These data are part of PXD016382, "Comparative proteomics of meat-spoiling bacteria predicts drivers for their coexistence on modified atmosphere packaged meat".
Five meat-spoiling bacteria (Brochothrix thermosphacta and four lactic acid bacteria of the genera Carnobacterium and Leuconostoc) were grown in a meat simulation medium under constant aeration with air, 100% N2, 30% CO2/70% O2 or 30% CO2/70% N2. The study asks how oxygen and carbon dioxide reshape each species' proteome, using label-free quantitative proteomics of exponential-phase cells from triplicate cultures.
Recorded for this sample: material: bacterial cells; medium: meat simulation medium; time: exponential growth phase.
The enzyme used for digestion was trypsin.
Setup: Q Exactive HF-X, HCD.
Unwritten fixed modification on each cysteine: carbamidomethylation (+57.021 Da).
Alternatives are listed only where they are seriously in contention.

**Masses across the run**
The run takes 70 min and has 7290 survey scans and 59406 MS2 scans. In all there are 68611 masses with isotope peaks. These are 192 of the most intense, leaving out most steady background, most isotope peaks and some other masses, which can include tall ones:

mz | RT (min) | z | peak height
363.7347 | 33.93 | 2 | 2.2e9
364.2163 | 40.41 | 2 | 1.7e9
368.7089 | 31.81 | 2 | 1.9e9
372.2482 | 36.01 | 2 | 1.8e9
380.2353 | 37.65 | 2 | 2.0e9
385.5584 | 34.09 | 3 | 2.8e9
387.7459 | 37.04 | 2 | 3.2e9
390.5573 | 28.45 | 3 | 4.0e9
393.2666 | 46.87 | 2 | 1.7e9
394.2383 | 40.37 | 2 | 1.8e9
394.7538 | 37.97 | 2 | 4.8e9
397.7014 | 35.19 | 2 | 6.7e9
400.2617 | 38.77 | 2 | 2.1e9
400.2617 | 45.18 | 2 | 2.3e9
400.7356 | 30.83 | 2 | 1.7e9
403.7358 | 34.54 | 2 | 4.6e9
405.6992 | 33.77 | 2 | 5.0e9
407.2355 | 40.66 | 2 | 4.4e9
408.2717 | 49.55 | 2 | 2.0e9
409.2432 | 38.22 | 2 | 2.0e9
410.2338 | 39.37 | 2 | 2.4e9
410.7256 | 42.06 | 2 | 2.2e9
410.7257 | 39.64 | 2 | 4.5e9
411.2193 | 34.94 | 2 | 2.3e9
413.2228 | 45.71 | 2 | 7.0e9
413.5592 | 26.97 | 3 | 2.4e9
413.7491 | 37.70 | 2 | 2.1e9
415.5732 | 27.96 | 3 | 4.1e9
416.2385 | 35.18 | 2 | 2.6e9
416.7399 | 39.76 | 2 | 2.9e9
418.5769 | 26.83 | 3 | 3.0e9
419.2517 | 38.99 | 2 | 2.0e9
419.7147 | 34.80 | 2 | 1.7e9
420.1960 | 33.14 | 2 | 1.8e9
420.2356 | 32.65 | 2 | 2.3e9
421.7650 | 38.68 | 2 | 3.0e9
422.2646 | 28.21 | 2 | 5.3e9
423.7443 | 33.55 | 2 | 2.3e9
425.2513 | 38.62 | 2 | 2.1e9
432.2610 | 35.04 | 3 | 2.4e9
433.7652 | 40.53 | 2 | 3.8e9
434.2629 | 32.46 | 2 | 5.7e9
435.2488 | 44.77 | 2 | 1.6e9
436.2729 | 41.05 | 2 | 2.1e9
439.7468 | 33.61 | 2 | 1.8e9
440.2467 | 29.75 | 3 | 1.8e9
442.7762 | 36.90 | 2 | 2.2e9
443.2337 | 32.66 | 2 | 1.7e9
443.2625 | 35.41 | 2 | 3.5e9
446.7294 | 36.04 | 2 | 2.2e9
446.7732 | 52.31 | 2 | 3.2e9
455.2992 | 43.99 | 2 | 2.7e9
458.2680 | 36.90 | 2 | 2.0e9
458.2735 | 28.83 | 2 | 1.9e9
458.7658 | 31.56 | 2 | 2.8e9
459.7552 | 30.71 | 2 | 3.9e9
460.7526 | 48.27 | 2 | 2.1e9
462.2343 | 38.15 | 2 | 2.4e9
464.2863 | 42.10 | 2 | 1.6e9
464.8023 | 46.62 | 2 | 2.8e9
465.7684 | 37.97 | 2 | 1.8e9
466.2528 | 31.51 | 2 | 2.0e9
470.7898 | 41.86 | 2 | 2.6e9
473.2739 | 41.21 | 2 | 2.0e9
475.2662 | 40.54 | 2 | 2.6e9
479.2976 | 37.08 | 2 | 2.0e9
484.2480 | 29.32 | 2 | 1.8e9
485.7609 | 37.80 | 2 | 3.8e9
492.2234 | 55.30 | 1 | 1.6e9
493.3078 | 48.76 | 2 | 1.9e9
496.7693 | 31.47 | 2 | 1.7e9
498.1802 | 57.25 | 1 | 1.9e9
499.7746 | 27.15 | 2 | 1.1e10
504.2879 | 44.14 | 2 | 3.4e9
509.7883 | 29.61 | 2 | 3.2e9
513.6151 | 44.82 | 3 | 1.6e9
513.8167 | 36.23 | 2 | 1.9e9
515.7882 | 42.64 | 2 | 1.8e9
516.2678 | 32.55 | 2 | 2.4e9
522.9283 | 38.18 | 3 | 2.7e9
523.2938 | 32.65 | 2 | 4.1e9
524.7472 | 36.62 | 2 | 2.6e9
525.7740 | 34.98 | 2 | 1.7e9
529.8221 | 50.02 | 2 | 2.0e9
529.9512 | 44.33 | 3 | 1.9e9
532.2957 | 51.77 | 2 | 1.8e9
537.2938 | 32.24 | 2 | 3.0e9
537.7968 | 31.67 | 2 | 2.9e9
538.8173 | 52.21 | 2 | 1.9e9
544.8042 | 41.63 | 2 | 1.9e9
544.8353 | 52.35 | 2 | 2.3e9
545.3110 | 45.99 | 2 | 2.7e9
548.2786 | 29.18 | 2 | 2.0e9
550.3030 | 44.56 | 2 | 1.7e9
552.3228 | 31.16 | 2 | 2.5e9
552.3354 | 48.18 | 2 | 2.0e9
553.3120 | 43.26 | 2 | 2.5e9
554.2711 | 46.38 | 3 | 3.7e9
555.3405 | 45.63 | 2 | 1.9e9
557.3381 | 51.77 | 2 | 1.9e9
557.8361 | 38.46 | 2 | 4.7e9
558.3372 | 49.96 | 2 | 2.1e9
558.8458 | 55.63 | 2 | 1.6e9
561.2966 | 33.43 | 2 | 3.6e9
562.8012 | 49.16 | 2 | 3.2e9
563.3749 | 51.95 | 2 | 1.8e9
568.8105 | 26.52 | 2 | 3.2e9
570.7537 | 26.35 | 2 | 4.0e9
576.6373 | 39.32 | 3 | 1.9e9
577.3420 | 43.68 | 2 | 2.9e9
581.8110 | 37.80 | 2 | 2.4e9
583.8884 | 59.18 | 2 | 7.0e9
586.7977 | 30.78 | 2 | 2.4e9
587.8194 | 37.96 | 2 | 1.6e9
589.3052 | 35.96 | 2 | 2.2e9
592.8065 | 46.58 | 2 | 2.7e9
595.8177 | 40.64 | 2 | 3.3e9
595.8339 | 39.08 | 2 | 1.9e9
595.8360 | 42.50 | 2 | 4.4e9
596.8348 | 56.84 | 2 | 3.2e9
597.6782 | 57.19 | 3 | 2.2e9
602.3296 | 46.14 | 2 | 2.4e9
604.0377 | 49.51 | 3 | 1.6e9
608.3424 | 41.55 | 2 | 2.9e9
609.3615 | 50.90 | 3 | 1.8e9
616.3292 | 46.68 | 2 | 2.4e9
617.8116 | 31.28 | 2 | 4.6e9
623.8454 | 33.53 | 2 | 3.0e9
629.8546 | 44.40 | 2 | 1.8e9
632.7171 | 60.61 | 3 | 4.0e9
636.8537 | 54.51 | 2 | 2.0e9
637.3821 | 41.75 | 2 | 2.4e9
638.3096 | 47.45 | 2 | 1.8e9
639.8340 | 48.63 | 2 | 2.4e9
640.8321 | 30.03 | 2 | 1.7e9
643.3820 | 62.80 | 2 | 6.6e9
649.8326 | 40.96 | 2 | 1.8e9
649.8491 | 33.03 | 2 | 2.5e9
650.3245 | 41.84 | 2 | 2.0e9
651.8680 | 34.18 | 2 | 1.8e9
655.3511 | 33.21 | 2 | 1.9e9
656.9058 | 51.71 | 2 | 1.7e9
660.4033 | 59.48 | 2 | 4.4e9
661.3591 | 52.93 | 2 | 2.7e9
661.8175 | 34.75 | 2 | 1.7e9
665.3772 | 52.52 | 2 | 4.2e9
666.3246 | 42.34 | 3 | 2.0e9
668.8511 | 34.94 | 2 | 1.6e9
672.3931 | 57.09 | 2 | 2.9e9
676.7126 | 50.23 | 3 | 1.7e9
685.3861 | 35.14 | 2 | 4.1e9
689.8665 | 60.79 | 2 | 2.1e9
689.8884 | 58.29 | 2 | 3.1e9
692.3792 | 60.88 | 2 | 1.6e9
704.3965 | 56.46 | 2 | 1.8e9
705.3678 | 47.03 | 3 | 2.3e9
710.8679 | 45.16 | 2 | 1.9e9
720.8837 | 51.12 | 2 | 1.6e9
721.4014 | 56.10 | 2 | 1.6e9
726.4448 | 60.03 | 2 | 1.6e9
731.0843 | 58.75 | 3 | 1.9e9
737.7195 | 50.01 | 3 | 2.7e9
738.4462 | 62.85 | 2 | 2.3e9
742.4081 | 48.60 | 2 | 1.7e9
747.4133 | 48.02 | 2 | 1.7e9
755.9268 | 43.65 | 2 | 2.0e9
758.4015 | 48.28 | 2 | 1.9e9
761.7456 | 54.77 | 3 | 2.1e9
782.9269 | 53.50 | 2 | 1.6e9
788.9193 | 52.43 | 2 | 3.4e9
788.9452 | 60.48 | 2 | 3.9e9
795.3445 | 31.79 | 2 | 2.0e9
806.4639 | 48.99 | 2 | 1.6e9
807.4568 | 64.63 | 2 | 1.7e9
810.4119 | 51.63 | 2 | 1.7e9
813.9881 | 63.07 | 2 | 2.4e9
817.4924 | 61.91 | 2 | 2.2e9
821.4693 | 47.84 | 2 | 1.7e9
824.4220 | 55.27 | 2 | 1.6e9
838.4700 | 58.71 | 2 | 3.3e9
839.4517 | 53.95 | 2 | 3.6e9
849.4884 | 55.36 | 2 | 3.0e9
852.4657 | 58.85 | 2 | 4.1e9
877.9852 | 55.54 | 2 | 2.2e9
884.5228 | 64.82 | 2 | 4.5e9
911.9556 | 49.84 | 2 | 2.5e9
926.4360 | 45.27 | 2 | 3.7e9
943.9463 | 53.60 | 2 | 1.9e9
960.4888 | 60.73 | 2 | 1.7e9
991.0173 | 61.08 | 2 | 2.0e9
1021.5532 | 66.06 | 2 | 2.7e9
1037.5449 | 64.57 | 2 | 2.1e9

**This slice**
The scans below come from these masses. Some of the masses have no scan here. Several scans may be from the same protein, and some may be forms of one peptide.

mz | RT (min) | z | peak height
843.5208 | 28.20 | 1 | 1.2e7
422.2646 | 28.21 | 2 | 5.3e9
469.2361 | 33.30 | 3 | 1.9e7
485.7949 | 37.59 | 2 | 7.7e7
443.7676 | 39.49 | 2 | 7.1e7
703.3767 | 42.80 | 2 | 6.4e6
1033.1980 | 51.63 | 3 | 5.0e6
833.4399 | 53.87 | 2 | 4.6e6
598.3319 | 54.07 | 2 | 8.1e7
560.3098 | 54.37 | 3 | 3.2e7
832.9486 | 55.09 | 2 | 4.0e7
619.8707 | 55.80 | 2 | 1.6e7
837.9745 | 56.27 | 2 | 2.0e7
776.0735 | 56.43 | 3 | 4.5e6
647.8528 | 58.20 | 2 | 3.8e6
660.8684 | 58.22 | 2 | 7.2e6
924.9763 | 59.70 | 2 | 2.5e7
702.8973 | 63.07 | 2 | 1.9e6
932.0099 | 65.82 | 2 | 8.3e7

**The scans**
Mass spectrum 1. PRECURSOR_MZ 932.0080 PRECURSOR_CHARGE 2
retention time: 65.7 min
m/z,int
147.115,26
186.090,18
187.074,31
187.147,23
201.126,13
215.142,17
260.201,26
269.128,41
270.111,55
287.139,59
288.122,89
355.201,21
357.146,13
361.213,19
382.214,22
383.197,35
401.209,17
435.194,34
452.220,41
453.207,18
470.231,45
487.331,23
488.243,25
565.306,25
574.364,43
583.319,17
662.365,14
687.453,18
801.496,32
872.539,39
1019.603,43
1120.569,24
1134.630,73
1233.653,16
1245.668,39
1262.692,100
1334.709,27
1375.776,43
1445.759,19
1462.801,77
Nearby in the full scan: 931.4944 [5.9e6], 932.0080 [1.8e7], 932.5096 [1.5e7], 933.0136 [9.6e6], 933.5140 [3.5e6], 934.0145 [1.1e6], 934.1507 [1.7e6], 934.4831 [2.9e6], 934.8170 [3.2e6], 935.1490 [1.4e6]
Candidates, best first:
* GETLSIQDFANLSNILK 0.99
Source protein: Ribosomal RNA small subunit methyltransferase A (rsmA, A0A1D2KGN7)
Interpreted peaks:
147.115: y1 +K
260.201: y2 +L
487.331: y4 +NI
574.364: y5 +S
687.453: y6 +L
801.496: y7 +N
872.539: y8 +A
1019.603: y9 +F
1134.630: y10 +D
1262.692: y11 +Q
1375.776: y12 +I
1462.801: y13 +S
187.074: b2 +GE
288.122: b3 +T
401.209: b4 +L
488.243: b5 +S
1245.668: y11-NH3
270.111: b3-H2O
383.197: b4-H2O
470.231: b5-H2O
583.319: b6-H2O
187.147: int. TL-CO
201.126: int. LS
215.142: int. TL
Further peaks fit a co-eluting peptide: ANTIQTLEDTLAMVDVK/2 at m/z 931.49, with b2 186.090, b3 287.139, y3 361.213, y6 662.365, y10 1120.569, y11 1233.653, y12 1334.709

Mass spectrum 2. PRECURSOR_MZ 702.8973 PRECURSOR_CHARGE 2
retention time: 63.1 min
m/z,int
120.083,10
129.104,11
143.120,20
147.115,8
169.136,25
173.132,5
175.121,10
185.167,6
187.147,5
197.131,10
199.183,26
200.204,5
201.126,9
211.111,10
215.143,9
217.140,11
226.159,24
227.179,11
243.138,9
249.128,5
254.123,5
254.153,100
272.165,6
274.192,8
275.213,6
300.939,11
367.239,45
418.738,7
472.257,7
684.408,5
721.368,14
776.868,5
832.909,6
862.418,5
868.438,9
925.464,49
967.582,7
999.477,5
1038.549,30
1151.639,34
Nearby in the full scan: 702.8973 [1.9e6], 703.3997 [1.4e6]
Candidates, best first:
* [Delta:H(2)C(2)]-VQLIGFGNFEVR 0.85
Source protein: HU family DNA-binding protein (hbs, A0A1D2JWY2)
Interpreted peaks:
175.121: y1 +R
274.192: y2 +V
721.368: y6
868.438: y7 +F
925.464: y8 +G
1038.549: y9 +I
1151.639: y10 +L
254.153: b2 +[Delta:H(2)C(2)]-VQ
367.239: b3 +L
684.408: b6 +IGF
226.159: a2
199.183: int. LI-CO
227.179: int. LI
120.083: immonium F

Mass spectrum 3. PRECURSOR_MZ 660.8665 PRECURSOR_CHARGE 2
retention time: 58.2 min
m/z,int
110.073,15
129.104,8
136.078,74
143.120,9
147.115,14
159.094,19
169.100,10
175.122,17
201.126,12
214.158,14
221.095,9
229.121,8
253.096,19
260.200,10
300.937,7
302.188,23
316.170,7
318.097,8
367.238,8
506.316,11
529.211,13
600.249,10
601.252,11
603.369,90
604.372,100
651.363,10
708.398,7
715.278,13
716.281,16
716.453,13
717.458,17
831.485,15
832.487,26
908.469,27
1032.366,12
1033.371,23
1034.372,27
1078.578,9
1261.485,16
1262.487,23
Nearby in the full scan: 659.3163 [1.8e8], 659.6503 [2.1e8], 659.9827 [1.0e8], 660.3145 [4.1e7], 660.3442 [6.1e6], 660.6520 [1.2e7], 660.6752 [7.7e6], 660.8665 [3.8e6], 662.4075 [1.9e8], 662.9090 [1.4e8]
Candidates, best first:
* QLGIEAVSLMMK picked at isotope +1 0.45
Source protein: LacI family transcriptional regulator (BTBSAS_20211, A0A1D2KQB7), if the peptide is right
Interpreted peaks:
147.115: y1 +K
908.469: y8
1078.578: y10 +GI
214.158: a2
651.363: precursor-H2O 2+

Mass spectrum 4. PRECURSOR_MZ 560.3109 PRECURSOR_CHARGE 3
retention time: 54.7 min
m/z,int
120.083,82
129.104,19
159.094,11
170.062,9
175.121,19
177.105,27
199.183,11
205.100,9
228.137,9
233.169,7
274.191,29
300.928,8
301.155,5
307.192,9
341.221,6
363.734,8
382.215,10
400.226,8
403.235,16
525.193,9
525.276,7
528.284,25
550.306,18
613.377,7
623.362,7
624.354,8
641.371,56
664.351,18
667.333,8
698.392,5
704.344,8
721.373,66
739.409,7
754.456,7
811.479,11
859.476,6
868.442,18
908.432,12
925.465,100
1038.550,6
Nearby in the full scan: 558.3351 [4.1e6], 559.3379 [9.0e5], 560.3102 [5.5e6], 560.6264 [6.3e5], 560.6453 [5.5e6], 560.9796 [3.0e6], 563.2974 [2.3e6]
Compared with scan 2, the neutral mass is about 274.13 Da heavier. Recurring here: that scan's y1, y2, y6, y7, y8 and y9. Shifted by that mass: scan 2's b2 to 528.284 (b5 here), b3 to 641.371 (b6 here).
Candidates, best first:
* GDKVQLIGFGNFEVR 0.99
Source protein: HU family DNA-binding protein (hbs, A0A1D2JWY2)
Interpreted peaks:
175.121: y1 +R
274.191: y2 +V
403.235: y3 +E
550.306: y4 +F
664.351: y5 +N
721.373: y6 +G
868.442: y7 +F
925.465: y8 +G
1038.550: y9 +I
301.155: b3 +GDK
400.226: b4 +V
528.284: b5 +Q
641.371: b6 +L
754.456: b7 +I
811.479: b8 +G
704.344: y6-NH3
908.432: y8-NH3
382.215: b4-H2O
623.362: b6-H2O
613.377: a6
177.105: int. GF-CO
205.100: int. GF
228.137: int. VQ
341.221: int. VQL
120.083: immonium F

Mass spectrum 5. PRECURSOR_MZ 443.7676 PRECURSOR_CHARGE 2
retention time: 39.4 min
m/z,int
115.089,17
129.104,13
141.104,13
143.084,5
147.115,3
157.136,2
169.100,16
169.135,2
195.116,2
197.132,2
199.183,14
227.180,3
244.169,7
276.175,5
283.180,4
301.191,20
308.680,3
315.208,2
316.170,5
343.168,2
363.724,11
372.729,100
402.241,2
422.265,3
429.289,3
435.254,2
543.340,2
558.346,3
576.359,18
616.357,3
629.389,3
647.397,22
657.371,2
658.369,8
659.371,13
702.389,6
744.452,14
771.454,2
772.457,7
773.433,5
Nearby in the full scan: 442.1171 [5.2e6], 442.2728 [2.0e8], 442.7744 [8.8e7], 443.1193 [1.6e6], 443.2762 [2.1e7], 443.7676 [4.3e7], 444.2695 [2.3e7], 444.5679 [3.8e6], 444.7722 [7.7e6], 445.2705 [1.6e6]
Candidates, best first:
* [Carbamyl]-VPAFKPGK 0.90
Source protein: HU family DNA-binding protein (hbs, A0A1D2JWY2)
Interpreted peaks:
147.115: y1 +K
301.191: y3 +PG
429.289: y4 +K
576.359: y5 +F
647.397: y6 +A
744.452: y7 +P
372.729: y7 2+
143.084: b1 +[Carbamyl]-V
129.104: y1-H2O
115.089: a1
283.180: a3
435.254: precursor-NH3 2+
141.104: int. PA-CO
169.100: int. PA
276.175: int. FK
316.170: int. PAF

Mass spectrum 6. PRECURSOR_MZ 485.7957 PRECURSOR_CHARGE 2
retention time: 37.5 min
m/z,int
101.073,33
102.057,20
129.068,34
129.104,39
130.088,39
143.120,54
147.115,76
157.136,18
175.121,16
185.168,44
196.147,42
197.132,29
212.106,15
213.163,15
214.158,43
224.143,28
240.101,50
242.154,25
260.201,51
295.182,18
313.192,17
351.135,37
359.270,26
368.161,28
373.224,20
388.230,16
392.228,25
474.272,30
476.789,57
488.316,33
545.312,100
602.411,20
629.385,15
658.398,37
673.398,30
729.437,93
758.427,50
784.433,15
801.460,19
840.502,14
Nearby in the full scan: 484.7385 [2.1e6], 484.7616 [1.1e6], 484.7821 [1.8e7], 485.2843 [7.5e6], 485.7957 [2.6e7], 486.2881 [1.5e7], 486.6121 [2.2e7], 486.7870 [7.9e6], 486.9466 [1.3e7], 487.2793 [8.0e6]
Candidates, best first:
* QLAIATPTR 0.99
Source protein: Ribosomal RNA small subunit methyltransferase A (rsmA, A0A1D2KGN7)
Interpreted peaks:
175.121: y1 +R
373.224: y3 +PT
474.272: y4 +T
545.312: y5 +A
658.398: y6 +I
729.437: y7 +A
242.154: b2 +QL
313.192: b3 +A
224.143: b2-H2O
295.182: b3-H2O
101.073: a1
214.158: a2
476.789: precursor-H2O 2+

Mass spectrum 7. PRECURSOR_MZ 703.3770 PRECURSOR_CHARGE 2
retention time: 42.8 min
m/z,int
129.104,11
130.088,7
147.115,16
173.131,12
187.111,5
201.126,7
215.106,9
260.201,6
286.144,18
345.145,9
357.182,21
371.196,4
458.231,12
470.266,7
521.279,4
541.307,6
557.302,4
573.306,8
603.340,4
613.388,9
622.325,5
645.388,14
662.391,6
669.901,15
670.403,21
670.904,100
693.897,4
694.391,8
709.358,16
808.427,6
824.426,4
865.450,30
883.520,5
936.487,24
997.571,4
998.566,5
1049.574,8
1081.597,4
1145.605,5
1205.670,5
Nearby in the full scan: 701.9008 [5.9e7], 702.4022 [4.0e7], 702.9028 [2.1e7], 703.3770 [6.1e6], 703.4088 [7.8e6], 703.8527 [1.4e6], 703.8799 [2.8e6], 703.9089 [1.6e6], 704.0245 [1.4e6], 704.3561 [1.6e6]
Candidates, best first:
* DVAALAGVSTSTASR 0.99
Source protein: LacI family transcriptional regulator (BTBSAS_20211, A0A1D2KQB7)
Interpreted peaks:
521.279: y5
622.325: y6 +T
709.358: y7 +S
808.427: y8 +V
865.450: y9 +G
936.487: y10 +A
1049.574: y11 +L
215.106: b2 +DV
286.144: b3 +A
357.182: b4 +A
470.266: b5 +L
541.307: b6 +A
187.111: a2

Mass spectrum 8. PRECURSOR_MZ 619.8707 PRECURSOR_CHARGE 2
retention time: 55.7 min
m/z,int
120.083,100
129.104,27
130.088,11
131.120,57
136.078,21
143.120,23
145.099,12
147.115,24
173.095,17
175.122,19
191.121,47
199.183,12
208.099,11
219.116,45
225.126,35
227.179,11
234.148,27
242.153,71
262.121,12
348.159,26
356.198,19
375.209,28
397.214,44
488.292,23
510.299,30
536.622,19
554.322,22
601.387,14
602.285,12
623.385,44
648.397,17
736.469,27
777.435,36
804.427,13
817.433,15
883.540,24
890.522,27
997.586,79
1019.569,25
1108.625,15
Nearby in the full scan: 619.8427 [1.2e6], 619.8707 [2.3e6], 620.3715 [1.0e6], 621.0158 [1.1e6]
Candidates, best first:
* IQNFILLYSK 0.99
Source protein: LacI family transcriptional regulator (BTBSAS_20211, A0A1D2KQB7)
Interpreted peaks:
147.115: y1 +K
234.148: y2 +S
397.214: y3 +Y
510.299: y4 +L
623.385: y5 +L
736.469: y6 +I
883.540: y7 +F
997.586: y8 +N
242.153: b2 +IQ
356.198: b3 +N
129.104: y1-H2O
130.088: y1-NH3
1108.625: y9-NH3
554.322: y9-H2O 2+
225.126: b2-NH3
199.183: int. IL-CO
227.179: int. IL
262.121: int. NF
375.209: int. NFI
488.292: int. NFIL
120.083: immonium F
136.078: immonium Y
Further peaks fit a co-eluting peptide: FAEIENFVIR/2 at m/z 619.34, with y1 175.122, b2 219.116, b3 348.159, y5 648.397, y6 777.435, y7 890.522, y8 1019.569

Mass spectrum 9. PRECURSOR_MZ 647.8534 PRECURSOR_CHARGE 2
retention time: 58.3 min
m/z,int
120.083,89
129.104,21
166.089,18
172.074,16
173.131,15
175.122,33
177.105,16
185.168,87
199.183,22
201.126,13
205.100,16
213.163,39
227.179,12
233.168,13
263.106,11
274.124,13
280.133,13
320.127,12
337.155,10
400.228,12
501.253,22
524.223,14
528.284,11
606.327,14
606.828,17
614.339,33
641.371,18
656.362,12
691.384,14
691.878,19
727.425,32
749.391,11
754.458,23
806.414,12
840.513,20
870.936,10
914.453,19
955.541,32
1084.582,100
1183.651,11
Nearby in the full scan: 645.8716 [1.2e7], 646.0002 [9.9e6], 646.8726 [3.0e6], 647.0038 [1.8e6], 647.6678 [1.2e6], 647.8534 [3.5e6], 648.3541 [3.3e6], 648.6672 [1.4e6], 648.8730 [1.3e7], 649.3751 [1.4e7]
Compared with scan 4, this peptide measures about 384.22 Da lighter. Recurring here: scan 4's b4, b5, b6 and b7. Shifted by that mass: that scan's y4 to 166.089 (y1 here), y5 to 280.133 (y2 here), y6 to 337.155 (y3 here).
Candidates, best first:
* GDKVQLIGFGNF 0.99
Source protein: HU family DNA-binding protein (hbs, A0A1D2JWY2)
Interpreted peaks:
166.089: y1 +F
280.133: y2 +N
337.155: y3 +G
400.228: b4
528.284: b5 +Q
641.371: b6 +L
754.458: b7 +I
263.106: y2-NH3
320.127: y3-NH3
524.223: y5-NH3
120.083: immonium F

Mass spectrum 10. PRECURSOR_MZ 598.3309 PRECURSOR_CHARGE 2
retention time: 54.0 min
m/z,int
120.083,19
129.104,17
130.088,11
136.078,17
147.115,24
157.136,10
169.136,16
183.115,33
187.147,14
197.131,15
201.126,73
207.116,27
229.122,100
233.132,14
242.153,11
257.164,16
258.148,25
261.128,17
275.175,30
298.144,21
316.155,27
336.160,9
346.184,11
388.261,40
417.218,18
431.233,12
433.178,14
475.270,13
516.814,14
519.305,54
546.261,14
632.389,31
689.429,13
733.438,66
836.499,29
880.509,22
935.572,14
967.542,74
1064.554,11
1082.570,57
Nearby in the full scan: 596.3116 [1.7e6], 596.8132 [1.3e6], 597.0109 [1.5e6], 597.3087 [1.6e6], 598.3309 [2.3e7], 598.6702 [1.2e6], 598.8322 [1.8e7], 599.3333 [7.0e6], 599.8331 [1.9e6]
Candidates, best first:
* IDSFTIMLQK 0.99
Source protein: Ribosomal RNA small subunit methyltransferase A (rsmA, A0A1D2KGN7)
Interpreted peaks:
147.115: y1 +K
275.175: y2 +Q
388.261: y3 +L
519.305: y4 +M
632.389: y5 +I
733.438: y6 +T
880.509: y7 +F
967.542: y8 +S
1082.570: y9 +D
229.122: b2 +ID
316.155: b3 +S
129.104: y1-H2O
130.088: y1-NH3
257.164: y2-H2O
258.148: y2-NH3
475.270: y8-H2O 2+
1064.554: y9-H2O
298.144: b3-H2O
546.261: b5-H2O
201.126: a2
242.153: int. LQ
336.160: int. SFT
346.184: int. TIM
120.083: immonium F

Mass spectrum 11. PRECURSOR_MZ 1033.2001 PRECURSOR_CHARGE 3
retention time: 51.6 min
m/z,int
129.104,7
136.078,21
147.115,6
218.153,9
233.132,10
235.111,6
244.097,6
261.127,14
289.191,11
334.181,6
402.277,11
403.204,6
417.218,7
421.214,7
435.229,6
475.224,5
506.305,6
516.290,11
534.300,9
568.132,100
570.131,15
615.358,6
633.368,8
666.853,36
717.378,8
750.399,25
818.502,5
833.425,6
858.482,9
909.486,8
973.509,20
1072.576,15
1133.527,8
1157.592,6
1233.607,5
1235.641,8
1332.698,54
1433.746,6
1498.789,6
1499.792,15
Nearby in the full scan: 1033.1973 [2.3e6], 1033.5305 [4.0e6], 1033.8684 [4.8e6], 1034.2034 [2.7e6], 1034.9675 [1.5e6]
Candidates, best first:
* IGYTVVGKPVDYENETPYVDNDNILAAK 0.99
Source protein: LacI family transcriptional regulator (BTBSAS_20211, A0A1D2KQB7)
Interpreted peaks:
147.115: y1 +K
218.153: y2 +A
289.191: y3 +A
402.277: y4 +L
858.482: y8
973.509: y9 +D
1072.576: y10 +V
1235.641: y11 +Y
1332.698: y12 +P
666.853: y12 2+
1433.746: y13 +T
717.378: y13 2+
334.181: b3 +IGY
435.229: b4 +T
534.300: b5 +V
633.368: b6 +V
129.104: y1-H2O
417.218: b4-H2O
516.290: b5-H2O
615.358: b6-H2O
506.305: a5
233.132: int. PY-CO
244.097: int. EN
261.127: int. PY
421.214: int. GYTV
475.224: int. PVDY
136.078: immonium Y

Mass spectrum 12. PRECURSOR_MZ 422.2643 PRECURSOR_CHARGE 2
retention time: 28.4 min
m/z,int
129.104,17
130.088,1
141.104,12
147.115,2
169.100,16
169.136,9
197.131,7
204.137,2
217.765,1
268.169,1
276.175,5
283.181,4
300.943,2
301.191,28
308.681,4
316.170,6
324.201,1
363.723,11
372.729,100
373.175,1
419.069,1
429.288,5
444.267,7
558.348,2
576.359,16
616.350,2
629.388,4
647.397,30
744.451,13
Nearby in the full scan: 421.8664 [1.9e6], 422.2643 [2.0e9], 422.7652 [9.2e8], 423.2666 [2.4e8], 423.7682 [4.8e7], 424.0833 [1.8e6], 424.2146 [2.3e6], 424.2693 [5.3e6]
Against scan 5, this peptide measures about 43.01 Da lighter. Shared peaks include that scan's y1, y3, y4, y5, y6, y7 and y7 2+.
Candidates, best first:
* VPAFKPGK 0.99
Source protein: HU family DNA-binding protein (hbs, A0A1D2JWY2)
Interpreted peaks:
147.115: y1 +K
204.137: y2 +G
301.191: y3 +P
429.288: y4 +K
576.359: y5 +F
647.397: y6 +A
324.201: y6 2+
744.451: y7 +P
372.729: y7 2+
197.131: b2 +VP
268.169: b3 +A
129.104: y1-H2O
130.088: y1-NH3
283.181: y3-H2O
169.136: a2
141.104: int. PA-CO
169.100: int. PA
276.175: int. FK
316.170: int. PAF
444.267: int. PAFK

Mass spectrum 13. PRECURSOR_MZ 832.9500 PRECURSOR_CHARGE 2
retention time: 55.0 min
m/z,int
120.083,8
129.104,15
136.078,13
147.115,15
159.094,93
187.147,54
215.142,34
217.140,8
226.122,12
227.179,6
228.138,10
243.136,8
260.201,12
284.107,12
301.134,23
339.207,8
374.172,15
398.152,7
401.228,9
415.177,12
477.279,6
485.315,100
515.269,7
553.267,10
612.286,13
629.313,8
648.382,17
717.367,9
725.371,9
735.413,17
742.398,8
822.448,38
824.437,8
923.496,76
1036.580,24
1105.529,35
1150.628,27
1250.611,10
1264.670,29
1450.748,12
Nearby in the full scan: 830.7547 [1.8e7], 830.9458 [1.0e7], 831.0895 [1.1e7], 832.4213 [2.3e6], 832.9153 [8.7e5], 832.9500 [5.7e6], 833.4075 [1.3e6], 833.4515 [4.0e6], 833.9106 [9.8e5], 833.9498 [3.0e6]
Candidates, best first:
* TLWNNLTSSYPQLK 0.99
Source protein: Ribosomal RNA small subunit methyltransferase A (rsmA, A0A1D2KGN7)
Interpreted peaks:
147.115: y1 +K
260.201: y2 +L
485.315: y4 +PQ
648.382: y5 +Y
735.413: y6 +S
822.448: y7 +S
923.496: y8 +T
1036.580: y9 +L
1150.628: y10 +N
1264.670: y11 +N
1450.748: y12 +W
215.142: b2 +TL
401.228: b3 +W
515.269: b4 +N
629.313: b5 +N
742.398: b6 +L
129.104: y1-H2O
717.367: y12-NH3 2+
612.286: b5-NH3
725.371: b6-NH3
187.147: a2
824.437: precursor-NH3 2+
226.122: int. PQ
228.138: int. NL
301.134: int. WN
339.207: int. PQL
415.177: int. WNN
136.078: immonium Y
159.094: immonium W

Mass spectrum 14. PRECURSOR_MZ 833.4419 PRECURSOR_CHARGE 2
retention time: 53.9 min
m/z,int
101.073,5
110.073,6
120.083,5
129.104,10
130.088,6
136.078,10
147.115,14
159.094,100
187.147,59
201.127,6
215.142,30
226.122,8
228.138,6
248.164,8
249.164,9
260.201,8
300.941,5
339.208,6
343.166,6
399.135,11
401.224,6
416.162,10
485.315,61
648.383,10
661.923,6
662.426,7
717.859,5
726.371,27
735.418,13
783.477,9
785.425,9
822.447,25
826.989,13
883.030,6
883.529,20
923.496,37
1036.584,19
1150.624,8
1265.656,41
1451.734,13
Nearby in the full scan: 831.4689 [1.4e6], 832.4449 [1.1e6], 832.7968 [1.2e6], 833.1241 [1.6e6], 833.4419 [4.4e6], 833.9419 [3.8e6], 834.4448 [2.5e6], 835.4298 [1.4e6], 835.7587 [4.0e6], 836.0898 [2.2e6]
Compared with scan 13, the neutral mass is about 0.98 Da heavier. Recurring here: that scan's y2, y4, y5, y6, y7, y8, y9 and y10. Shifted by that mass: that scan's y11 to 1265.656, y12 to 1451.734.
Candidates, best first:
* TLWN[Deamidated]NLTSSYPQLK 0.95
Source protein: Ribosomal RNA small subunit methyltransferase A (rsmA, A0A1D2KGN7)
Interpreted peaks:
147.115: y1 +K
260.201: y2 +L
485.315: y4 +PQ
648.383: y5 +Y
735.418: y6 +S
822.447: y7 +S
923.496: y8 +T
1036.584: y9 +L
1150.624: y10 +N
1265.656: y11 +N[Deamidated]
1451.734: y12 +W
726.371: y12 2+
215.142: b2 +TL
401.224: b3 +W
129.104: y1-H2O
130.088: y1-NH3
717.859: y12-NH3 2+
187.147: a2
226.122: int. PQ
228.138: int. NL
339.208: int. PQL
343.166: int. N[Deamidated]NL
416.162: int. WN[Deamidated]N
101.073: immonium Q
136.078: immonium Y
159.094: immonium W

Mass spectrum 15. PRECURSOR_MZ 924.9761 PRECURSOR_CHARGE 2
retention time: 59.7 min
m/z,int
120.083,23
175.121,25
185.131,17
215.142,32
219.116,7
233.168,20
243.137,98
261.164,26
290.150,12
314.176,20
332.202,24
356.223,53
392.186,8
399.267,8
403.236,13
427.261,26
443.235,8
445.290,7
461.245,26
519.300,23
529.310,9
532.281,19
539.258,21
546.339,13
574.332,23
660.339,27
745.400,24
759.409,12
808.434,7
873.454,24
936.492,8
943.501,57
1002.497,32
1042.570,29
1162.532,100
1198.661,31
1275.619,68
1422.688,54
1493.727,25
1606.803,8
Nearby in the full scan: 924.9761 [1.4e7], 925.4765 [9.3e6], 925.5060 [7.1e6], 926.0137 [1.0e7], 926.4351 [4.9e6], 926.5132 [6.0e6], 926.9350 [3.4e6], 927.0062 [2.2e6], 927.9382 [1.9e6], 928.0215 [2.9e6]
Candidates, best first:
* IELAFLCENVQELDR 0.99
Source protein: Glyoxalase (BTBSAS_50137, A0A1D2KG62)
Interpreted peaks:
175.121: y1 +R
290.150: y2 +D
403.236: y3 +L
532.281: y4 +E
660.339: y5 +Q
759.409: y6 +V
873.454: y7 +N
1002.497: y8 +E
1162.532: y9 +C
1275.619: y10 +L
1422.688: y11 +F
1493.727: y12 +A
1606.803: y13 +L
243.137: b2 +IE
356.223: b3 +L
427.261: b4 +A
574.332: b5 +F
215.142: a2
399.267: a4
546.339: a5
185.131: int. LA
219.116: int. AF
233.168: int. FL-CO
261.164: int. FL
314.176: int. ELA
332.202: int. LAF
445.290: int. LAFL
461.245: int. ELAF
120.083: immonium F

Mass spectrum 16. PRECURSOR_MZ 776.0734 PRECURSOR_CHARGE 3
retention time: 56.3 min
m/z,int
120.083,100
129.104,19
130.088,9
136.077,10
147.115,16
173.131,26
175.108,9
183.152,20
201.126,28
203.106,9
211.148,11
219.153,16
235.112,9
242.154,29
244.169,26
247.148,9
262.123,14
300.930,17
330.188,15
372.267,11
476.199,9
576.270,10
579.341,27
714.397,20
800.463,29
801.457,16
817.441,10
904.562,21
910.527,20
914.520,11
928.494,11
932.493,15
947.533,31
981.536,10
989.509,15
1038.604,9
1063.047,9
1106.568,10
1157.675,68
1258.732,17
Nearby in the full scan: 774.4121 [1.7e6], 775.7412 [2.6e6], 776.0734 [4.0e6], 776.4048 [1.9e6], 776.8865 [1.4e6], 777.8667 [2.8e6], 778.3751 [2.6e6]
Candidates, best first:
* LSFNTEEM[Oxidation]VTPLFGELEKPK picked at isotope +1 0.99
Source protein: Glyoxalase (BTBSAS_50137, A0A1D2KG62)
Interpreted peaks:
147.115: y1 +K
244.169: y2 +P
372.267: y3 +K
800.463: y7
947.533: y8 +F
1157.675: y10 +PL
579.341: y10 2+
1258.732: y11 +T
817.441: y14 2+ +EM[Oxidation]V
932.493: y16 2+ +TE
989.509: y17 2+ +N
1063.047: y18 2+ +F
1106.568: y19 2+ +S
201.126: b2 +LS
129.104: y1-H2O
130.088: y1-NH3
242.154: y4-H2O 2+
330.188: b3-H2O
173.131: a2
183.152: int. PL-CO
211.148: int. PL
235.112: int. SF
262.123: int. FN
120.083: immonium F

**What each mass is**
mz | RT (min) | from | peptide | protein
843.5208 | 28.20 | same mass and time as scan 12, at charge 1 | VPAFKPGK | hbs
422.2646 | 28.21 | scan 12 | VPAFKPGK | hbs
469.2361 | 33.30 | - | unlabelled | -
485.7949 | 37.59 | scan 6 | QLAIATPTR | rsmA
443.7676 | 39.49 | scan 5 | [Carbamyl]-VPAFKPGK | hbs
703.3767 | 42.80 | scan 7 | DVAALAGVSTSTASR | LacI family transcriptional regulator (A0A1D2KQB7)
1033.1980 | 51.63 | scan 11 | IGYTVVGKPVDYENETPYVDNDNILAAK | LacI family transcriptional regulator (A0A1D2KQB7)
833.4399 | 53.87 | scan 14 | TLWN[Deamidated]NLTSSYPQLK | rsmA
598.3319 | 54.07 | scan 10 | IDSFTIMLQK | rsmA
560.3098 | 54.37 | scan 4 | GDKVQLIGFGNFEVR | hbs
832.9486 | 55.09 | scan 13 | TLWNNLTSSYPQLK | rsmA
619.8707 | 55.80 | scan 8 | IQNFILLYSK | LacI family transcriptional regulator (A0A1D2KQB7)
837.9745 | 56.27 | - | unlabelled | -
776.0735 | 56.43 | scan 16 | LSFNTEEM[Oxidation]VTPLFGELEKPK picked at isotope +1 | Glyoxalase (A0A1D2KG62)
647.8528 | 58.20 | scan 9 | GDKVQLIGFGNF | hbs
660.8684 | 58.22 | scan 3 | QLGIEAVSLMMK picked at isotope +1 (only a guess) | LacI family transcriptional regulator (A0A1D2KQB7), if the peptide is right
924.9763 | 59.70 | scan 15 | IELAFLCENVQELDR | Glyoxalase (A0A1D2KG62)
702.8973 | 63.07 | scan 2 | [Delta:H(2)C(2)]-VQLIGFGNFEVR | hbs
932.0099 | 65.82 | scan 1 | GETLSIQDFANLSNILK | rsmA

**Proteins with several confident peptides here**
- Scans 1, 6, 10, 13 and 14: 4 peptides of Ribosomal RNA small subunit methyltransferase A (rsmA, A0A1D2KGN7). These scans cover residues 4-12, 148-157, 239-252 and 273-289 of its 297 residues.
- Scans 2, 4, 5, 9 and 12: 4 peptides of HU family DNA-binding protein (hbs, A0A1D2JWY2). These scans cover residues 40-54 and 77-84 of its 91 residues.
- Scans 7, 8 and 11: 3 peptides of LacI family transcriptional regulator (BTBSAS_20211, A0A1D2KQB7). These scans cover residues 6-20, 121-130 and 144-171 of its 329 residues. Scan 3 may belong here too.
- Scans 15 and 16: 2 peptides of Glyoxalase (BTBSAS_50137, A0A1D2KG62). These scans cover residues 46-65 and 69-83 of its 126 residues.